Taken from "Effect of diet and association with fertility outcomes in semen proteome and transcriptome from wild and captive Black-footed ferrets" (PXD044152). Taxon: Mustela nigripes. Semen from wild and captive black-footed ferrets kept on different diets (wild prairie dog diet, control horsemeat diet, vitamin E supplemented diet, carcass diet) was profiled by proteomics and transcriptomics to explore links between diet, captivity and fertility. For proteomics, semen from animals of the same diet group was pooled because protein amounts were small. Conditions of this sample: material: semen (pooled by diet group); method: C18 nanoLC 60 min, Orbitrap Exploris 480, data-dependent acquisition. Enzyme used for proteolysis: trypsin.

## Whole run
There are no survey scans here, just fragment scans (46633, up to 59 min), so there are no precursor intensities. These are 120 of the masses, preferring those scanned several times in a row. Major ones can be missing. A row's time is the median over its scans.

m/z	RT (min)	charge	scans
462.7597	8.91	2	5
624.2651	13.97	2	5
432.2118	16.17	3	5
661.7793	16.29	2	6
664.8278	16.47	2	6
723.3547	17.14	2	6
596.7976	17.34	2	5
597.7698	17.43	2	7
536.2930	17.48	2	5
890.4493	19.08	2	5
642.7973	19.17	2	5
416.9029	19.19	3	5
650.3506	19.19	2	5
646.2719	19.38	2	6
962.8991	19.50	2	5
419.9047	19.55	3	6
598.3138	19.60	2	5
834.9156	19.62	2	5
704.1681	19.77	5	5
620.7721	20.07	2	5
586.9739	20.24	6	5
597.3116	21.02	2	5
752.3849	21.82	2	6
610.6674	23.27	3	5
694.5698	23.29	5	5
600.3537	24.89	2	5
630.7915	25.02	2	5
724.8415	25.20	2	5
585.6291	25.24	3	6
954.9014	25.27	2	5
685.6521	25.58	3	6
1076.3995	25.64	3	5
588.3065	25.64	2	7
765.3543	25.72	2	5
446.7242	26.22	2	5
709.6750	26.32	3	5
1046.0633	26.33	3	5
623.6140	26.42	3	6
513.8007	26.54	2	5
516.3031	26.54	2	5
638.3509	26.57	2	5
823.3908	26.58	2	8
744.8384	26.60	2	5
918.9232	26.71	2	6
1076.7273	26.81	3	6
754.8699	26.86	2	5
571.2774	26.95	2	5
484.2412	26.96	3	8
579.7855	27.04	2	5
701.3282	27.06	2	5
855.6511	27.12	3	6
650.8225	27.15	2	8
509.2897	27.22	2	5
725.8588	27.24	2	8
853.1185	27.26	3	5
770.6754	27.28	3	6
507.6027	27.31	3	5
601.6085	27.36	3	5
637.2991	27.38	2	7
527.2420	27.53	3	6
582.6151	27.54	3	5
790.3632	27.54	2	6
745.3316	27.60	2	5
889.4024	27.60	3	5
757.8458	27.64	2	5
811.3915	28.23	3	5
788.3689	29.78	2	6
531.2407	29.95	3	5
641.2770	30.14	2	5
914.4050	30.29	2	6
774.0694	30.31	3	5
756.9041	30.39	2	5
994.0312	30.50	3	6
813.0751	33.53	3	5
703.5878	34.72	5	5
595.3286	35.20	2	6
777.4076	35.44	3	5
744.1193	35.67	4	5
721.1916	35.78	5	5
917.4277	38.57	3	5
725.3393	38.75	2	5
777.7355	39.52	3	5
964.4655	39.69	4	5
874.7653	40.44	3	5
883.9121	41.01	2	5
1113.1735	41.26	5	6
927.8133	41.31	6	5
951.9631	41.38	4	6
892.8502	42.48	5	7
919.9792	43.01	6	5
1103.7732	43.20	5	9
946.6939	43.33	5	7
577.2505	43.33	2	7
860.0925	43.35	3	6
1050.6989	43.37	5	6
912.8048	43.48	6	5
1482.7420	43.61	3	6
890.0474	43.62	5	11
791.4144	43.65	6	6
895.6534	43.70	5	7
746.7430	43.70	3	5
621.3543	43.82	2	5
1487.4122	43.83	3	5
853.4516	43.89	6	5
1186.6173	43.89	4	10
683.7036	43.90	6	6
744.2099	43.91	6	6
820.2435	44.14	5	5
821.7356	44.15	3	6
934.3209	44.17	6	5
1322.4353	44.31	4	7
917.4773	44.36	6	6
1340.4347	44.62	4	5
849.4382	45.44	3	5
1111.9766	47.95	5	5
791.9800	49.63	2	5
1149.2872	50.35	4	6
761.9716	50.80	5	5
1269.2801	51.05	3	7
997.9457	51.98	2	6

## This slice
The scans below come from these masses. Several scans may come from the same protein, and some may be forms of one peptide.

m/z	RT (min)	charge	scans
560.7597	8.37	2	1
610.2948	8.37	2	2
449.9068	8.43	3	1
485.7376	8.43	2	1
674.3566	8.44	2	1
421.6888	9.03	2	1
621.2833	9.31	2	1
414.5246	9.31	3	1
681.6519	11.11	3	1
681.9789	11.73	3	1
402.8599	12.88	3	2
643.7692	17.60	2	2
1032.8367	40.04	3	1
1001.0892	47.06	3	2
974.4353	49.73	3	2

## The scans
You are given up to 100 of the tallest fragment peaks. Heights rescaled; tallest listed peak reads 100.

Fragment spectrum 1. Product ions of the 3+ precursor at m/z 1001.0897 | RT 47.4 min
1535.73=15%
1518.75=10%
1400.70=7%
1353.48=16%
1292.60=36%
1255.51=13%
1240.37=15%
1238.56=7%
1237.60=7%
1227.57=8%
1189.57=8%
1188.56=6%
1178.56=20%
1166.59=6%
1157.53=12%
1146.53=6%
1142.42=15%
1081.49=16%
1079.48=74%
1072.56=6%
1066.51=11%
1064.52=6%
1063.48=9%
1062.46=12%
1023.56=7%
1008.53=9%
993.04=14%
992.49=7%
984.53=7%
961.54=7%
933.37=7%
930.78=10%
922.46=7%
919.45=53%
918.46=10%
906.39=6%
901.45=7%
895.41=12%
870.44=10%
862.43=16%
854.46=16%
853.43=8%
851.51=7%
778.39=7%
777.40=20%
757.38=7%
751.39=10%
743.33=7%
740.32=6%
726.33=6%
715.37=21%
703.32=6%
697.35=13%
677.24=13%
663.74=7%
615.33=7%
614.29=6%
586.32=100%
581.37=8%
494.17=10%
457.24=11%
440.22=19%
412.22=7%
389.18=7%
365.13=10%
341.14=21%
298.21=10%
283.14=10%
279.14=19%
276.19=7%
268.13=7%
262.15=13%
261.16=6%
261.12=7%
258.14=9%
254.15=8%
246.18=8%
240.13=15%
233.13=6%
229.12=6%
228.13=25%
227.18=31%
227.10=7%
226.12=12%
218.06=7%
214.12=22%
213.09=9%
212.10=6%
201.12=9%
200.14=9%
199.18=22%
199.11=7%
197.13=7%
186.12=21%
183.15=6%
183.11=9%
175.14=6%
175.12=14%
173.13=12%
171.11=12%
Peptide call: ILASS(ph)C(cam)C(cam)S(ph)SNILGSVNVC(cam)GFEPDQVK 30%; else ILAS(ph)SC(cam)C(cam)S(ph)SNILGSVNVC(cam)GFEPDQVK 25%; else ILASS(ph)C(cam)C(cam)SS(ph)NILGSVNVC(cam)GFEPDQVK 15%; else ILAS(ph)SC(cam)C(cam)SS(ph)NILGSVNVC(cam)GFEPDQVK 15%
The peaks do not settle the modification site.
Ions assigned (top candidate): 199.18 = a2+ | 227.18 = b2+ | 240.13 = internal LGS-H2O | 246.18 = y2+ | 258.14 = internal LGS | 298.21 = b3+ | 365.13 = internal C(cam)GF | 440.22 = internal PDQV | 494.17 = internal C(cam)GFE | 586.32 = y5+ | 614.29 = b6-H3PO4+ | 697.35 = y6-H2O+ | 715.37 = y6+ | 862.43 = y7+ | 901.45 = y8-H2O+ | 919.45 = y8+ | 1062.46 = y9-NH3+ | 1079.48 = y9+ | 1178.56 = y10+ | 1240.37 = b10+ | 1292.60 = y11+ | 1535.73 = y14+

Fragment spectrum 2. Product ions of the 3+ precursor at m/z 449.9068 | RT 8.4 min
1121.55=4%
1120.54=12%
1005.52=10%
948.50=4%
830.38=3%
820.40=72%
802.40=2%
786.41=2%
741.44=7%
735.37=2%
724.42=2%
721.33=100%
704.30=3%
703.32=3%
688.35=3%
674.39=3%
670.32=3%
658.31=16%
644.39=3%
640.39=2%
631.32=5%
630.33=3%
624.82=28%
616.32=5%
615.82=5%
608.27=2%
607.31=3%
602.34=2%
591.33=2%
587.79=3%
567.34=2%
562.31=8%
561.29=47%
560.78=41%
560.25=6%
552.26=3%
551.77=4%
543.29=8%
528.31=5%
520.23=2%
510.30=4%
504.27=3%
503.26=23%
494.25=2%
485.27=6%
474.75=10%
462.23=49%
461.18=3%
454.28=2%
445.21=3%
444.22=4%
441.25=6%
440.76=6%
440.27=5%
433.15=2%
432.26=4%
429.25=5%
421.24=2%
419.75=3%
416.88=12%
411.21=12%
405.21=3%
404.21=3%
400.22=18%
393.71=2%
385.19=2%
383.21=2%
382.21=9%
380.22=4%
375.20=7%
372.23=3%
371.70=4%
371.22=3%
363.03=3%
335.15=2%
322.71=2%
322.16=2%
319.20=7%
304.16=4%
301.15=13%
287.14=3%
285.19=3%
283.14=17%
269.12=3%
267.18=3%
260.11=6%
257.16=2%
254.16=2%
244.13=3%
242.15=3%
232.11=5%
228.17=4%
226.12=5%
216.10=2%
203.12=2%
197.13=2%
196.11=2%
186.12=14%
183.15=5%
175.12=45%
Peptide call: VKDGKVC(cam)VSAER 99%
Ions assigned: 175.12 = y1+ | 186.12 = internal GK | 228.17 = b2+ | 232.11 = internal VC(cam)-CO | 244.13 = internal KD | 260.11 = internal VC(cam) | 285.19 = internal GKV | 287.14 = y2-NH3+ | 301.15 = internal KDG | 304.16 = y2+ | 372.23 = a4+ | 375.20 = y3+ | 382.21 = b4-H2O+ | 400.22 = b4+ | 416.88 = y11+++ | 429.25 = internal KDGK | 444.22 = y4-H2O+ | 445.21 = y4-NH3+ | 462.23 = y4+ | 474.75 = y8++ | 503.26 = y9++ | 510.30 = b5-H2O+ | 528.31 = b5+ | 543.29 = y5-H2O+ | 551.77 = y10-H2O++ | 552.26 = y10-NH3++ | 560.78 = y10++ | 615.82 = y11-H2O++ | 624.82 = y11++ | 703.32 = y6-H2O+ | 704.30 = y6-NH3+ | 721.33 = y6+ | 802.40 = y7-H2O+ | 820.40 = y7+ | 948.50 = y8+ | 1005.52 = y9+ | 1120.54 = y10+

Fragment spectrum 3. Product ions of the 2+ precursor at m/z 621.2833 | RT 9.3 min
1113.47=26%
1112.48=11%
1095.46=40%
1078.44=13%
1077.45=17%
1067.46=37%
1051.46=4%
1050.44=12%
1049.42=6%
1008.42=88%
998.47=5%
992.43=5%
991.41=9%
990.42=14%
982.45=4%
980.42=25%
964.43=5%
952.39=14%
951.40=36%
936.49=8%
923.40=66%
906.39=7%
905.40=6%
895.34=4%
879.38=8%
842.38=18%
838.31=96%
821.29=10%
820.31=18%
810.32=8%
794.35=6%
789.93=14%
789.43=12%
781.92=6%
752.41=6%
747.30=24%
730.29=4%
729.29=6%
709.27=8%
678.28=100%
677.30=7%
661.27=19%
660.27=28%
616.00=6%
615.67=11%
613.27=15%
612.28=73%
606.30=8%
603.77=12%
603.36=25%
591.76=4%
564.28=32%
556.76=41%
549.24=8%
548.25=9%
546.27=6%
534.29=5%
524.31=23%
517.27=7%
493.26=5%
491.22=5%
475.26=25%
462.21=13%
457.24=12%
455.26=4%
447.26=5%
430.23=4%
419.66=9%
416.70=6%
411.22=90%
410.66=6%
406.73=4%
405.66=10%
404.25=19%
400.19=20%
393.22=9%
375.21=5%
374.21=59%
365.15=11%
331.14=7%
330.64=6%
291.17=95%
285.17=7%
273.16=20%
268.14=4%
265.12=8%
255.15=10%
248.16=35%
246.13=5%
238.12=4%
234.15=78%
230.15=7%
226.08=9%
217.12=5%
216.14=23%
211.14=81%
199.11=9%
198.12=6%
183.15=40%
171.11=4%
Peptide call: ENRYDC(cam)LGSK 99%
Ions assigned: 171.11 = internal LG | 216.14 = y2-H2O+ | 217.12 = y2-NH3+ | 226.08 = b2-H2O+ | 234.15 = y2+ | 273.16 = y3-H2O+ | 291.17 = y3+ | 330.64 = b5-H2O++ | 331.14 = internal C(cam)LG | 400.19 = b3+ | 404.25 = y4+ | 410.66 = b6-H2O++ | 419.66 = b6++ | 546.27 = y5-H2O+ | 548.25 = y9-NH3++ | 549.24 = internal NRYD | 556.76 = y9++ | 564.28 = y5+ | 612.28 = parent-H2O++ | 660.27 = b5-H2O+ | 661.27 = b5-NH3+ | 678.28 = b5+ | 820.31 = b6-H2O+ | 821.29 = b6-NH3+ | 838.31 = b6+ | 842.38 = y7+ | 923.40 = a7+ | 951.40 = b7+ | 980.42 = a8+ | 990.42 = b8-H2O+ | 991.41 = b8-NH3+ | 998.47 = y8+ | 1008.42 = b8+ | 1067.46 = a9+ | 1077.45 = b9-H2O+ | 1078.44 = b9-NH3+ | 1095.46 = b9+

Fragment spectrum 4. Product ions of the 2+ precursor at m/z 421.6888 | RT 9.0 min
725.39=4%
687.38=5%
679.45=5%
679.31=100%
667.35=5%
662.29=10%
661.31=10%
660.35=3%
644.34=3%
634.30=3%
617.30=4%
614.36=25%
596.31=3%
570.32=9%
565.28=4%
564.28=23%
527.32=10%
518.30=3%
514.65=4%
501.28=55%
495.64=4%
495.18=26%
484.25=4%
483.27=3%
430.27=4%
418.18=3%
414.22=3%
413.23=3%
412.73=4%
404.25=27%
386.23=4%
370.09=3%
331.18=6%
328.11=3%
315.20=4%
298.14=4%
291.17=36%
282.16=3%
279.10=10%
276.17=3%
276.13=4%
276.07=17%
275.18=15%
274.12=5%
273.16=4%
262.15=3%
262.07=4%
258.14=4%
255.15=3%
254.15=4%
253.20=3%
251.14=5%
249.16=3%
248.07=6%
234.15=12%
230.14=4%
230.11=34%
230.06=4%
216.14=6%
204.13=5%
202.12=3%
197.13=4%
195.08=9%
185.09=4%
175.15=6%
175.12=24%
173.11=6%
Compared with scan 3, the neutral mass is about 399.19 Da lighter. Shared peaks include that scan's y2+, y3+, y4+ and y5+. Shifted by that mass: scan 3's b5+ to 279.10 (b2+ here).
Peptide call: YDC(cam)LGSK 99%
Ions assigned: 216.14 = y2-H2O+ | 234.15 = y2+ | 258.14 = internal LGS | 273.16 = y3-H2O+ | 279.10 = b2+ | 291.17 = y3+ | 404.25 = y4+ | 418.18 = internal C(cam)LGS | 564.28 = y5+ | 661.31 = y6-H2O+ | 679.31 = y6+

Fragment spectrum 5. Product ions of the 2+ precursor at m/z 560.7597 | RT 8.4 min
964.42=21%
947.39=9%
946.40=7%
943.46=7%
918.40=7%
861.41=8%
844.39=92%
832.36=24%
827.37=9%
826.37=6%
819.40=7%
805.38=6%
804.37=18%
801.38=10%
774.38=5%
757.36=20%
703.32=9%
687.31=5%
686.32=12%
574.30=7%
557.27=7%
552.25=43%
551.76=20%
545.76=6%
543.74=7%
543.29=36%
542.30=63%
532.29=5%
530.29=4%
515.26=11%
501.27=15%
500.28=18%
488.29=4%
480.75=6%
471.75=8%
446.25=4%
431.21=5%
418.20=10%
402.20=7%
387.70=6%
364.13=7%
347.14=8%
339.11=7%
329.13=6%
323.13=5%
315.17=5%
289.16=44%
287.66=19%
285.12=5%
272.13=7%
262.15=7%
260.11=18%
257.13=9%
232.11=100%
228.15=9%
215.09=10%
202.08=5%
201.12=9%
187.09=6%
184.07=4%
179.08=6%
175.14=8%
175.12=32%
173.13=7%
Peptide call: C(cam)VSAERENR 99%
Ions assigned: 175.12 = y1+ | 232.11 = a2+ | 260.11 = b2+ | 272.13 = y2-NH3+ | 287.66 = y4++ | 289.16 = y2+ | 329.13 = b3-H2O+ | 347.14 = b3+ | 387.70 = y6++ | 418.20 = y3+ | 431.21 = y7++ | 480.75 = y8++ | 551.76 = parent-H2O++ | 552.25 = parent-NH3++ | 557.27 = y4-NH3+ | 574.30 = y4+ | 686.32 = y5-NH3+ | 703.32 = b6+ | 757.36 = y6-NH3+ | 774.38 = y6+ | 804.37 = a7+ | 832.36 = b7+ | 844.39 = y7-NH3+ | 861.41 = y7+ | 943.46 = y8-NH3+ | 946.40 = b8+

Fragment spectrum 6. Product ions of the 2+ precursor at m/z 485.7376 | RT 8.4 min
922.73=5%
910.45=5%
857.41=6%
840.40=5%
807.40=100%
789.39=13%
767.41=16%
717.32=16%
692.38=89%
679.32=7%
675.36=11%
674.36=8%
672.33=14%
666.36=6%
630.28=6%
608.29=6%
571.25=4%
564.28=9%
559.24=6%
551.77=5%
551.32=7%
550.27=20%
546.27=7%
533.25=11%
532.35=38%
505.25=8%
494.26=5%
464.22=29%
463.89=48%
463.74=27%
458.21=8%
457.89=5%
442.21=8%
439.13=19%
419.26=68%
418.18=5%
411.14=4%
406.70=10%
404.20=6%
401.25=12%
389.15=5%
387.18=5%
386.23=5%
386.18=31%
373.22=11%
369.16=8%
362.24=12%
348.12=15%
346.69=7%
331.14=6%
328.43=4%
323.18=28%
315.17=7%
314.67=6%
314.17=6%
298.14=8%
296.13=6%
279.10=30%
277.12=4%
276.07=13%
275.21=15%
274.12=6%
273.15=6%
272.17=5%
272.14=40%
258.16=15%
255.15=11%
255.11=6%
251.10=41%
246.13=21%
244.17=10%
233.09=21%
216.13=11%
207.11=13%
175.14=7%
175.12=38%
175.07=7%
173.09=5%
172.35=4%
Against scan 4, this peptide measures about 128.10 Da heavier. The peaks in common include that scan's b2+. Shifted by that mass: that scan's y2+ to 362.24 (y3+ here), y3+ to 419.26 (y4+ here), y4+ to 532.35 (y5+ here), y5+ to 692.38 (y6+ here), y6+ to 807.40 (y7+ here).
Peptide call: YDC(cam)LGSKK 99%
Ions assigned: 251.10 = a2+ | 275.21 = y2+ | 279.10 = b2+ | 331.14 = internal C(cam)LG | 346.69 = y6++ | 362.24 = y3+ | 389.15 = internal DC(cam)L | 401.25 = y4-H2O+ | 404.20 = y7++ | 411.14 = a3+ | 418.18 = internal C(cam)LGS | 419.26 = y4+ | 439.13 = b3+ | 532.35 = y5+ | 675.36 = y6-NH3+ | 692.38 = y6+ | 789.39 = y7-H2O+ | 807.40 = y7+

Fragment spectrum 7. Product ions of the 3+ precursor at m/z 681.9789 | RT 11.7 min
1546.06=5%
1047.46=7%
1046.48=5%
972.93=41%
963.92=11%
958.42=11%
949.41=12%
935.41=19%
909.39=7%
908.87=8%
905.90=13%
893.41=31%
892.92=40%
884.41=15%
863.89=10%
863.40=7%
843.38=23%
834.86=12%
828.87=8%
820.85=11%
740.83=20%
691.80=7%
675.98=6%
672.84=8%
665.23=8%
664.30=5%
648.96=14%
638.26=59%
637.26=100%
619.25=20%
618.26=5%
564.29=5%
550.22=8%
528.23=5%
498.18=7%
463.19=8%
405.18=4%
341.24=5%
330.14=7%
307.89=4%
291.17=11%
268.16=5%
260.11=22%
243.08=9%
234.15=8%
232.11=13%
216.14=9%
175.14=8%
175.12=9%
Relative to scan 3, this peptide measures about 802.36 Da heavier. Shared peaks include scan 3's y2+, y3+ and y5+. Shifted by that mass, divided by the ion's charge: that scan's b6++ to 820.85 (b13++ here).
Peptide call: VC(cam)VSAEREN(deam)RYDC(cam)LGSK 90%
Ions assigned: 216.14 = y2-H2O+ | 232.11 = a2+ | 234.15 = y2+ | 260.11 = b2+ | 291.17 = y3+ | 564.29 = y5+ | 648.96 = y16+++ | 675.98 = parent-H2O+++ | 740.83 = b12++ | 820.85 = b13++ | 834.86 = y14-NH3++ | 843.38 = y14++ | 884.41 = y15-NH3++ | 892.92 = y15++ | 905.90 = b15++ | 949.41 = b16++ | 963.92 = y16-H2O++ | 972.93 = y16++

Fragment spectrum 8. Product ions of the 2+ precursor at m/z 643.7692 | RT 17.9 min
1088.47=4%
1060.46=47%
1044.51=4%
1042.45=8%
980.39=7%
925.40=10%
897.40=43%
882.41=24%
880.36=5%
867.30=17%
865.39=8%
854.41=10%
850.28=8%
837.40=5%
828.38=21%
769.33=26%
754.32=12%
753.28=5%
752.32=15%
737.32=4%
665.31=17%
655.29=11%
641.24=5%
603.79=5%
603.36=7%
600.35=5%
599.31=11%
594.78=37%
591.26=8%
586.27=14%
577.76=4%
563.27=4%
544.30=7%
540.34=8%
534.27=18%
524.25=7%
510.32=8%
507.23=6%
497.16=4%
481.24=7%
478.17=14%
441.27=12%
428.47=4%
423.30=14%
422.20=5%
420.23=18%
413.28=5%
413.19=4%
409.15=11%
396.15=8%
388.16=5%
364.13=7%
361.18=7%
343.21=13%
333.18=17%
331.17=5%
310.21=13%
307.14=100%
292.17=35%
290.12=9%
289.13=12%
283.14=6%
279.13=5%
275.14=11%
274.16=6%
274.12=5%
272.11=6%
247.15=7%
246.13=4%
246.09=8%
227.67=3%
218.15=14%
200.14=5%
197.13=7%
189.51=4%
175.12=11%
Peptide call: KYS(ph)YMNIC(cam)K 99%
Ions assigned: 246.09 = internal MN | 246.13 = internal IC(cam)-CO | 274.12 = internal IC(cam) | 274.16 = b2-H2O+ | 275.14 = b2-NH3+ | 289.13 = y2-H2O+ | 290.12 = y2-NH3+ | 292.17 = b2+ | 307.14 = y2+ | 361.18 = b3-H3PO4+ | 388.16 = internal NIC(cam) | 409.15 = internal YMN | 420.23 = y3+ | 524.25 = b4-H3PO4+ | 534.27 = y4+ | 594.78 = parent-H3PO4++ | 655.29 = b5-H3PO4+ | 665.31 = y5+ | 769.33 = b6-H3PO4+ | 828.38 = y6+ | 850.28 = b6-NH3+ | 882.41 = b7-H3PO4+ | 897.40 = y7-H3PO4+ | 980.39 = b7+ | 1042.45 = b8-H3PO4+ | 1060.46 = y8-H3PO4+

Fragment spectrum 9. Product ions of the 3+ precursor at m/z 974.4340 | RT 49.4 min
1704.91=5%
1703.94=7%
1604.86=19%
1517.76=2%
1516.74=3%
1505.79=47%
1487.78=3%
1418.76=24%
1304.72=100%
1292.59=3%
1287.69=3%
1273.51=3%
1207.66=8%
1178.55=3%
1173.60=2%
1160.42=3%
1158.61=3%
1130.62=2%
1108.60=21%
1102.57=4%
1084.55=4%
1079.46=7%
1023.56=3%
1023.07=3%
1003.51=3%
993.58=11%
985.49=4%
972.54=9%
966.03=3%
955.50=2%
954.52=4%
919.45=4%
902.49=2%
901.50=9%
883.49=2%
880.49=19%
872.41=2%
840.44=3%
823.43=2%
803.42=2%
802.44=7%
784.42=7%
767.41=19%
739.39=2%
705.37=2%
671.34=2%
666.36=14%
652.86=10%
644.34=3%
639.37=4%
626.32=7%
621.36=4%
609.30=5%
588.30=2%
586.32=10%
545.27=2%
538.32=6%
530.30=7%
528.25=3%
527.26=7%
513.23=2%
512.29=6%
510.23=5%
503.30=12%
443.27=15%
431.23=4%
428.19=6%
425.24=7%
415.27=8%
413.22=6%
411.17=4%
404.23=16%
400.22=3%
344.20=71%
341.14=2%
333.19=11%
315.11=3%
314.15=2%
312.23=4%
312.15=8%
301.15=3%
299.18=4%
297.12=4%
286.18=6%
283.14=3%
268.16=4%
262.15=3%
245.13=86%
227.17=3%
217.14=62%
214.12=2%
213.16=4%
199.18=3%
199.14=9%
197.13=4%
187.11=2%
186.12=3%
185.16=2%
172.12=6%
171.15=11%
Peptide call: ILAS(ph)SC(cam)C(cam)SSNILGSVNVC(cam)GFEPDQVK 20%; else ILASS(ph)C(cam)C(cam)SSNILGSVNVC(cam)GFEPDQVK 15%
The peaks do not settle the modification site.
Ions assigned (top candidate): 199.18 = a2+ | 227.17 = b2+ | 586.32 = y5+ | 919.45 = y8+ | 1160.42 = b10+ | 1178.55 = y10+ | 1273.51 = b11+ | 1292.59 = y11+
Probable co-eluting peptide: MIVVSNPVDILTYVAWK [z=2] - 245.13 = b2+ | 333.19 = y2+ | 344.20 = b3+ | 404.23 = y3+ | 443.27 = b4+ | 503.30 = y4+ | 530.30 = b5+ | 644.34 = b6+ | 666.36 = y5+ | 767.41 = y6+ | 880.49 = y7+ | 993.58 = y8+ | 1108.60 = y9+ | 1207.66 = y10+ | 1304.72 = y11+ | 1418.76 = y12+ | 1505.79 = y13+ | 1604.86 = y14+ | 1703.94 = y15+

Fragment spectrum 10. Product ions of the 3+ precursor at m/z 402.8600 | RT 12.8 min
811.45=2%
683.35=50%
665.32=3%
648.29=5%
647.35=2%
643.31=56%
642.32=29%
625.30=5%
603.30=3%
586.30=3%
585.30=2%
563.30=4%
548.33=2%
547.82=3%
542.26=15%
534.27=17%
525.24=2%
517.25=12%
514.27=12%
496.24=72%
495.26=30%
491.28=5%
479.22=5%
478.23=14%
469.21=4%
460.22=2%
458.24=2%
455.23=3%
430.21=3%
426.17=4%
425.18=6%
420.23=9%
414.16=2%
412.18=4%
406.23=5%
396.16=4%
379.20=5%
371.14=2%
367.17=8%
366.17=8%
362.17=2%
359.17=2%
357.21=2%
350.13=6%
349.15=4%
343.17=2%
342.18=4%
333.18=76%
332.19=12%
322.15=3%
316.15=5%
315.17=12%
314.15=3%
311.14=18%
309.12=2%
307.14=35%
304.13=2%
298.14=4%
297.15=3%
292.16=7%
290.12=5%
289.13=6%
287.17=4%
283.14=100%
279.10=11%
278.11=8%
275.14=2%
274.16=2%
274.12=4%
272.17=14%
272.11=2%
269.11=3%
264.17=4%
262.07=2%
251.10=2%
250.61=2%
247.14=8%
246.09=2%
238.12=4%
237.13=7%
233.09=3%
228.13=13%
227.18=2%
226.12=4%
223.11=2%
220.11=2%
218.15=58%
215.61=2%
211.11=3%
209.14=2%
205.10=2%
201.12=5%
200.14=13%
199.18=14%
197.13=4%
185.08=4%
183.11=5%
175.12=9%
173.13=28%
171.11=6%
Against scan 8, the neutral mass is about 79.97 Da lighter. Recurring here: scan 8's b2+, y2+, y3+ and y4+.
Peptide call: KYSYMNIC(cam)K 90%
Ions assigned: 264.17 = a2+ | 274.16 = b2-H2O+ | 275.14 = b2-NH3+ | 289.13 = y2-H2O+ | 290.12 = y2-NH3+ | 292.16 = b2+ | 307.14 = y2+ | 362.17 = b3-NH3+ | 379.20 = b3+ | 420.23 = y3+ | 514.27 = a4+ | 517.25 = y4-NH3+ | 534.27 = y4+ | 542.26 = b4+

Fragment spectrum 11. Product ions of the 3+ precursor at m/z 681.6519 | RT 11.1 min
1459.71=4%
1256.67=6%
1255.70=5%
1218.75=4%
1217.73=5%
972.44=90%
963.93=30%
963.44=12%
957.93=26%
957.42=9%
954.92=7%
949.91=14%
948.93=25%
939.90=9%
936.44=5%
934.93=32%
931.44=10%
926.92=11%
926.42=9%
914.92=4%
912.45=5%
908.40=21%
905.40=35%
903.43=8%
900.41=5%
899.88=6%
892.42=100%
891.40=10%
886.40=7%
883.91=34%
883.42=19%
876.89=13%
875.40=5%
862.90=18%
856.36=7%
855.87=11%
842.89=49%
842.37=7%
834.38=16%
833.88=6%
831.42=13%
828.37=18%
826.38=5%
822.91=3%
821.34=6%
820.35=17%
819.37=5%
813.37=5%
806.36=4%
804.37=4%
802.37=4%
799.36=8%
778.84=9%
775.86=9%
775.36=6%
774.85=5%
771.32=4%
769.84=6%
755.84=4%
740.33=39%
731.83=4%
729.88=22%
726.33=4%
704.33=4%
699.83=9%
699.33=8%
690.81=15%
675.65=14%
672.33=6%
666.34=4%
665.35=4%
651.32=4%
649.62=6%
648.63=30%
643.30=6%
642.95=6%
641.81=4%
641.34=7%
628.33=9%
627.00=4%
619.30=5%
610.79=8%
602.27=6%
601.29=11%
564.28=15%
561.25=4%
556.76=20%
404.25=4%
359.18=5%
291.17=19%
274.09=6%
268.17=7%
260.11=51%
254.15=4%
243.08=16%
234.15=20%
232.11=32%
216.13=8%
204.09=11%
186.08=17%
Relative to scan 7, this peptide measures about 0.98 Da lighter. Recurring here: that scan's b2+, y2+, y3+ and y5+. Shifted by that mass, divided by the ion's charge: scan 7's b12++ to 740.33, b13++ to 820.35, b15++ to 905.40, b16++ to 948.93, y14++ to 842.89.
Peptide call: VC(cam)VSAERENRYDC(cam)LGSK 99%
Ions assigned: 216.13 = y2-H2O+ | 232.11 = a2+ | 234.15 = y2+ | 260.11 = b2+ | 291.17 = y3+ | 359.18 = b3+ | 404.25 = y4+ | 556.76 = y9++ | 564.28 = y5+ | 601.29 = b10++ | 648.63 = y16+++ | 675.65 = parent-H2O+++ | 699.33 = y11++ | 699.83 = y11++ M+1 | 731.83 = b12-NH3++ | 740.33 = b12++ | 799.36 = y13++ | 820.35 = b13++ | 833.88 = y14-H2O++ | 834.38 = y14-NH3++ | 842.37 = y7+ | 842.89 = y14++ | 876.89 = b14++ | 883.42 = y15-H2O++ | 883.91 = y15-NH3++ | 892.42 = y15++ | 903.43 = a8+ | 905.40 = b15++ | 931.44 = b8+ | 939.90 = b16-H2O++ | 948.93 = b16++ | 963.44 = y16-H2O++ | 963.93 = y16-NH3++ | 972.44 = y16++

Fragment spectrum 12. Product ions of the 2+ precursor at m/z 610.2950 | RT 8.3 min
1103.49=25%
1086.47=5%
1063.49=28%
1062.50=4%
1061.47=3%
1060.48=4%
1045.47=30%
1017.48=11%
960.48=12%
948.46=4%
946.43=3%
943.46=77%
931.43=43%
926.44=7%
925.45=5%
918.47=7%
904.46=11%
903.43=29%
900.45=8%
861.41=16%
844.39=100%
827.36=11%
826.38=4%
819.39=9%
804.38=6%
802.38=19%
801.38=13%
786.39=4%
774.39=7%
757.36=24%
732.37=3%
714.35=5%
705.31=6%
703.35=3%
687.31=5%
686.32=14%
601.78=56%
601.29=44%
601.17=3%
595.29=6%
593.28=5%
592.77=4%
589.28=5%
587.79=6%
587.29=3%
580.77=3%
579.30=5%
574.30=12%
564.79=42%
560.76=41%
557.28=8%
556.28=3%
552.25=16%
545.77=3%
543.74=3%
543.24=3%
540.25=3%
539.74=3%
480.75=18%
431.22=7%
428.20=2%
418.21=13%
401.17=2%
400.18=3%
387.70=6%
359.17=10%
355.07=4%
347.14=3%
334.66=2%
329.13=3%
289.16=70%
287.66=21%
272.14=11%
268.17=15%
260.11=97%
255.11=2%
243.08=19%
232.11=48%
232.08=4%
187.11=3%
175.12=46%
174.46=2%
Against scan 5, the neutral mass is about 99.07 Da heavier. Recurring here: that scan's y1+, y2+, y3+, y4+, y6+, y6++, y7++ and y8++. Moved by the same mass: scan 5's b2+ to 359.17 (b3+ here), b6+ to 802.38 (b7+ here), b7+ to 931.43 (b8+ here), b8+ to 1045.47 (b9+ here), y7+ to 960.48 (y8+ here).
Peptide call: VC(cam)VSAERENR 99%
Ions assigned: 175.12 = y1+ | 187.11 = internal VS | 232.11 = a2+ | 260.11 = b2+ | 272.14 = y2-NH3+ | 289.16 = y2+ | 329.13 = internal C(cam)VS-H2O | 347.14 = internal C(cam)VS | 359.17 = b3+ | 387.70 = y6++ | 418.21 = y3+ | 428.20 = b4-H2O+ | 431.22 = y7++ | 480.75 = y8++ | 552.25 = y9-NH3++ | 557.28 = y4-NH3+ | 560.76 = y9++ | 574.30 = y4+ | 601.29 = parent-H2O++ | 601.78 = parent-NH3++ | 686.32 = y5-NH3+ | 703.35 = y5+ | 757.36 = y6-NH3+ | 774.39 = y6+ | 802.38 = b7+ | 844.39 = y7-NH3+ | 903.43 = a8+ | 931.43 = b8+ | 943.46 = y8-NH3+ | 960.48 = y8+ | 1017.48 = a9+ | 1045.47 = b9+ | 1103.49 = y9-NH3+

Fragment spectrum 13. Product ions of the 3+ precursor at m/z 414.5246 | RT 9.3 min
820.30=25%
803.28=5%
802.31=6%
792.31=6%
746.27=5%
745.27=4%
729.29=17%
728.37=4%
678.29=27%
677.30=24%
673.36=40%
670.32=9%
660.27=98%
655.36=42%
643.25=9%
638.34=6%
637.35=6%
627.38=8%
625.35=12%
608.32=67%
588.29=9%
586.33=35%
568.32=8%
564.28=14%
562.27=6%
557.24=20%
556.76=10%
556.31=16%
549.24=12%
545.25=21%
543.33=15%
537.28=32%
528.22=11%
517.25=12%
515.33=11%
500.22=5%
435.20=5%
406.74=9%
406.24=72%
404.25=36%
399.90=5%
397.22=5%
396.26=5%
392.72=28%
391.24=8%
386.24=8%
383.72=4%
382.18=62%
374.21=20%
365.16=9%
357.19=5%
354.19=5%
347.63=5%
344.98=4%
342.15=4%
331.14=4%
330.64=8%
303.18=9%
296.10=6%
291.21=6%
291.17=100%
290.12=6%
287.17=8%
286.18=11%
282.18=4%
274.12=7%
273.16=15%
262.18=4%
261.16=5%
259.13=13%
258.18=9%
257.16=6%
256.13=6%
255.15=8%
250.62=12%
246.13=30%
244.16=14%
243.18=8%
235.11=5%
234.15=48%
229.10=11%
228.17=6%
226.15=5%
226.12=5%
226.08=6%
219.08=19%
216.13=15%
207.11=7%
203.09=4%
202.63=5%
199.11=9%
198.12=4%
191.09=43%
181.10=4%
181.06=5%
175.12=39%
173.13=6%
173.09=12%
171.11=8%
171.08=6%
The same neutral mass as scan 3, in a different charge state and at about the same time. Shared peaks include scan 3's b5+, y2+, y3+, y4+, y5+ and y9++.
Peptide call: ENRYDC(cam)LGSK 99%
Ions assigned: 202.63 = y4++ | 216.13 = y2-H2O+ | 226.08 = b2-H2O+ | 234.15 = y2+ | 273.16 = y3-H2O+ | 291.17 = y3+ | 330.64 = b5-H2O++ | 382.18 = b3-H2O+ | 386.24 = y4-H2O+ | 404.25 = y4+ | 435.20 = internal RYD | 545.25 = b4-H2O+ | 549.24 = internal NRYD | 556.76 = y9++ | 564.28 = y5+ | 660.27 = b5-H2O+ | 678.29 = b5+ | 820.30 = b6-H2O+

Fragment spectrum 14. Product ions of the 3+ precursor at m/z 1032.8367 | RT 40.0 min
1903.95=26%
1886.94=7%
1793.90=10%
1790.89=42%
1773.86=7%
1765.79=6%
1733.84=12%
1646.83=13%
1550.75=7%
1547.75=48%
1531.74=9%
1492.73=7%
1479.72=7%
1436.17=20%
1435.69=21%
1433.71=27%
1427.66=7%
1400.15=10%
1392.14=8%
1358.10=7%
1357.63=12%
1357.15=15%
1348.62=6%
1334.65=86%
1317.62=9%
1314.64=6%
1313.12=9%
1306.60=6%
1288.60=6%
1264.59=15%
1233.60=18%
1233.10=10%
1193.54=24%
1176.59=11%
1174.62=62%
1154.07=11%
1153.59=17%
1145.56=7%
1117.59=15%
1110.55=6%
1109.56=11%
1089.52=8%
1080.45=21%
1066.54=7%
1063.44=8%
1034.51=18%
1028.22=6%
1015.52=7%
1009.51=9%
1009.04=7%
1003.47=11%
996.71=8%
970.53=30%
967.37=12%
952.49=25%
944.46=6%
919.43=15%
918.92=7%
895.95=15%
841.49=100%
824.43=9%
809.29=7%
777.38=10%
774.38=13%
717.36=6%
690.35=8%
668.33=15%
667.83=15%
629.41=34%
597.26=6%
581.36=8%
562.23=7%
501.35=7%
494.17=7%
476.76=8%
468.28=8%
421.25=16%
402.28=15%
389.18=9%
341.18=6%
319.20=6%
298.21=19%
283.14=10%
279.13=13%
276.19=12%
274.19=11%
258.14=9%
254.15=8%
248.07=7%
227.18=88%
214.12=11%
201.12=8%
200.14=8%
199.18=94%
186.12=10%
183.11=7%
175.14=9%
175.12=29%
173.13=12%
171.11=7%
Peptide call: ILASSC(cam)C(cam)SSNILGSVNVC(cam)GFEPDQVKVR 99%
Ions assigned: 171.11 = internal LG | 175.12 = y1+ | 186.12 = internal VN-CO | 199.18 = a2+ | 214.12 = internal VN | 227.18 = b2+ | 248.07 = internal SC(cam) | 258.14 = internal LGS | 274.19 = y2+ | 298.21 = b3+ | 402.28 = y3+ | 421.25 = y7++ | 476.76 = y8-H2O++ | 494.17 = internal C(cam)GFE | 501.35 = y4+ | 629.41 = y5+ | 667.83 = y11++ | 668.33 = y11++ M+1 | 717.36 = y12++ | 774.38 = y13++ | 841.49 = y7+ | 895.95 = y16++ | 952.49 = y17++ | 970.53 = y8+ | 1009.04 = y18++ | 1080.45 = b10+ | 1109.56 = y20++ | 1117.59 = y9+ | 1174.62 = y10+ | 1193.54 = b11+ | 1233.10 = y22++ | 1233.60 = y22++ M+1 | 1288.60 = b12-H2O+ | 1306.60 = b12+ | 1313.12 = y23++ | 1317.62 = y11-NH3+ | 1334.65 = y11+ | 1400.15 = y25++ | 1433.71 = y12+ | 1435.69 = y26++ | 1531.74 = b15-H2O+ | 1547.75 = y13+ | 1646.83 = y14+ | 1733.84 = y15+ | 1773.86 = y16-NH3+ | 1790.89 = y16+ | 1886.94 = y17-NH3+ | 1903.95 = y17+

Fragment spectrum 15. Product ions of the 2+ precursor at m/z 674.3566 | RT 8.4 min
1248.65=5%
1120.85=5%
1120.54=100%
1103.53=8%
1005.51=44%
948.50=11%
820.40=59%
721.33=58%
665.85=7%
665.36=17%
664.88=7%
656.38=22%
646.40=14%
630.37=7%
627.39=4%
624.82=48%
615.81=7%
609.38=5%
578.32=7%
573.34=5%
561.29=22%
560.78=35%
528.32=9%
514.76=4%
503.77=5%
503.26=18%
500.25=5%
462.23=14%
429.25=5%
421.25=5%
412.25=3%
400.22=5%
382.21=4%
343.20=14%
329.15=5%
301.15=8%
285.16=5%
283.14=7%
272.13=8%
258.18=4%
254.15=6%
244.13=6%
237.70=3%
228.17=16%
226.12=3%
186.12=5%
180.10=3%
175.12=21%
Same neutral mass as scan 2, in a different charge state and at about the same time. Recurring here: that scan's y6+, y7+, y8+, y9+, y9++, y10+, y10++ and y11++.
Peptide call: VKDGKVC(cam)VSAER 99%
Ions assigned: 175.12 = y1+ | 186.12 = internal GK | 228.17 = b2+ | 244.13 = internal KD | 301.15 = internal KDG | 343.20 = b3+ | 382.21 = b4-H2O+ | 400.22 = b4+ | 462.23 = y4+ | 503.26 = y9++ | 528.32 = b5+ | 560.78 = y10++ | 609.38 = b6-H2O+ | 615.81 = y11-H2O++ | 624.82 = y11++ | 627.39 = b6+ | 665.36 = parent-H2O++ | 665.85 = parent-NH3++ | 721.33 = y6+ | 820.40 = y7+ | 948.50 = y8+ | 1005.51 = y9+ | 1103.53 = y10-NH3+ | 1120.54 = y10+ | 1248.65 = y11+

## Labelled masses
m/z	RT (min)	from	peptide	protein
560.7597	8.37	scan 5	C(cam)VSAERENR	ODF1
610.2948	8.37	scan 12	VC(cam)VSAERENR	ODF1
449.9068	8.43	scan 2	VKDGKVC(cam)VSAER	ODF1
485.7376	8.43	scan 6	YDC(cam)LGSKK	ODF1
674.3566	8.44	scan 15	VKDGKVC(cam)VSAER	ODF1
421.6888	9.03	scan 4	YDC(cam)LGSK	ODF1
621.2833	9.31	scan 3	ENRYDC(cam)LGSK	ODF1
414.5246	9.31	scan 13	ENRYDC(cam)LGSK	ODF1
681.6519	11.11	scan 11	VC(cam)VSAERENRYDC(cam)LGSK	ODF1
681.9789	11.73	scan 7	VC(cam)VSAEREN(deam)RYDC(cam)LGSK	ODF1
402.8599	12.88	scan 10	KYSYMNIC(cam)K	ODF1
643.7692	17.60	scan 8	KYS(ph)YMNIC(cam)K	ODF1
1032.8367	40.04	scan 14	ILASSC(cam)C(cam)SSNILGSVNVC(cam)GFEPDQVKVR	ODF1
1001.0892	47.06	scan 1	ILASS(ph)C(cam)C(cam)S(ph)SNILGSVNVC(cam)GFEPDQVK (only a guess)	ODF1, if the peptide is right
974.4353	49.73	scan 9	ILAS(ph)SC(cam)C(cam)SSNILGSVNVC(cam)GFEPDQVK (only a guess)	ODF1, if the peptide is right

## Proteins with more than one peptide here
- Scans 2, 3, 4, 5, 6, 7, 8, 10, 11, 12, 13, 14 and 15: 9 peptides of Outer dense fiber protein 1 (ODF1, M3YUL5, Mustela putorius). These scans cover residues 114-172 of its 249 residues. Scans 1 and 9 may belong here too.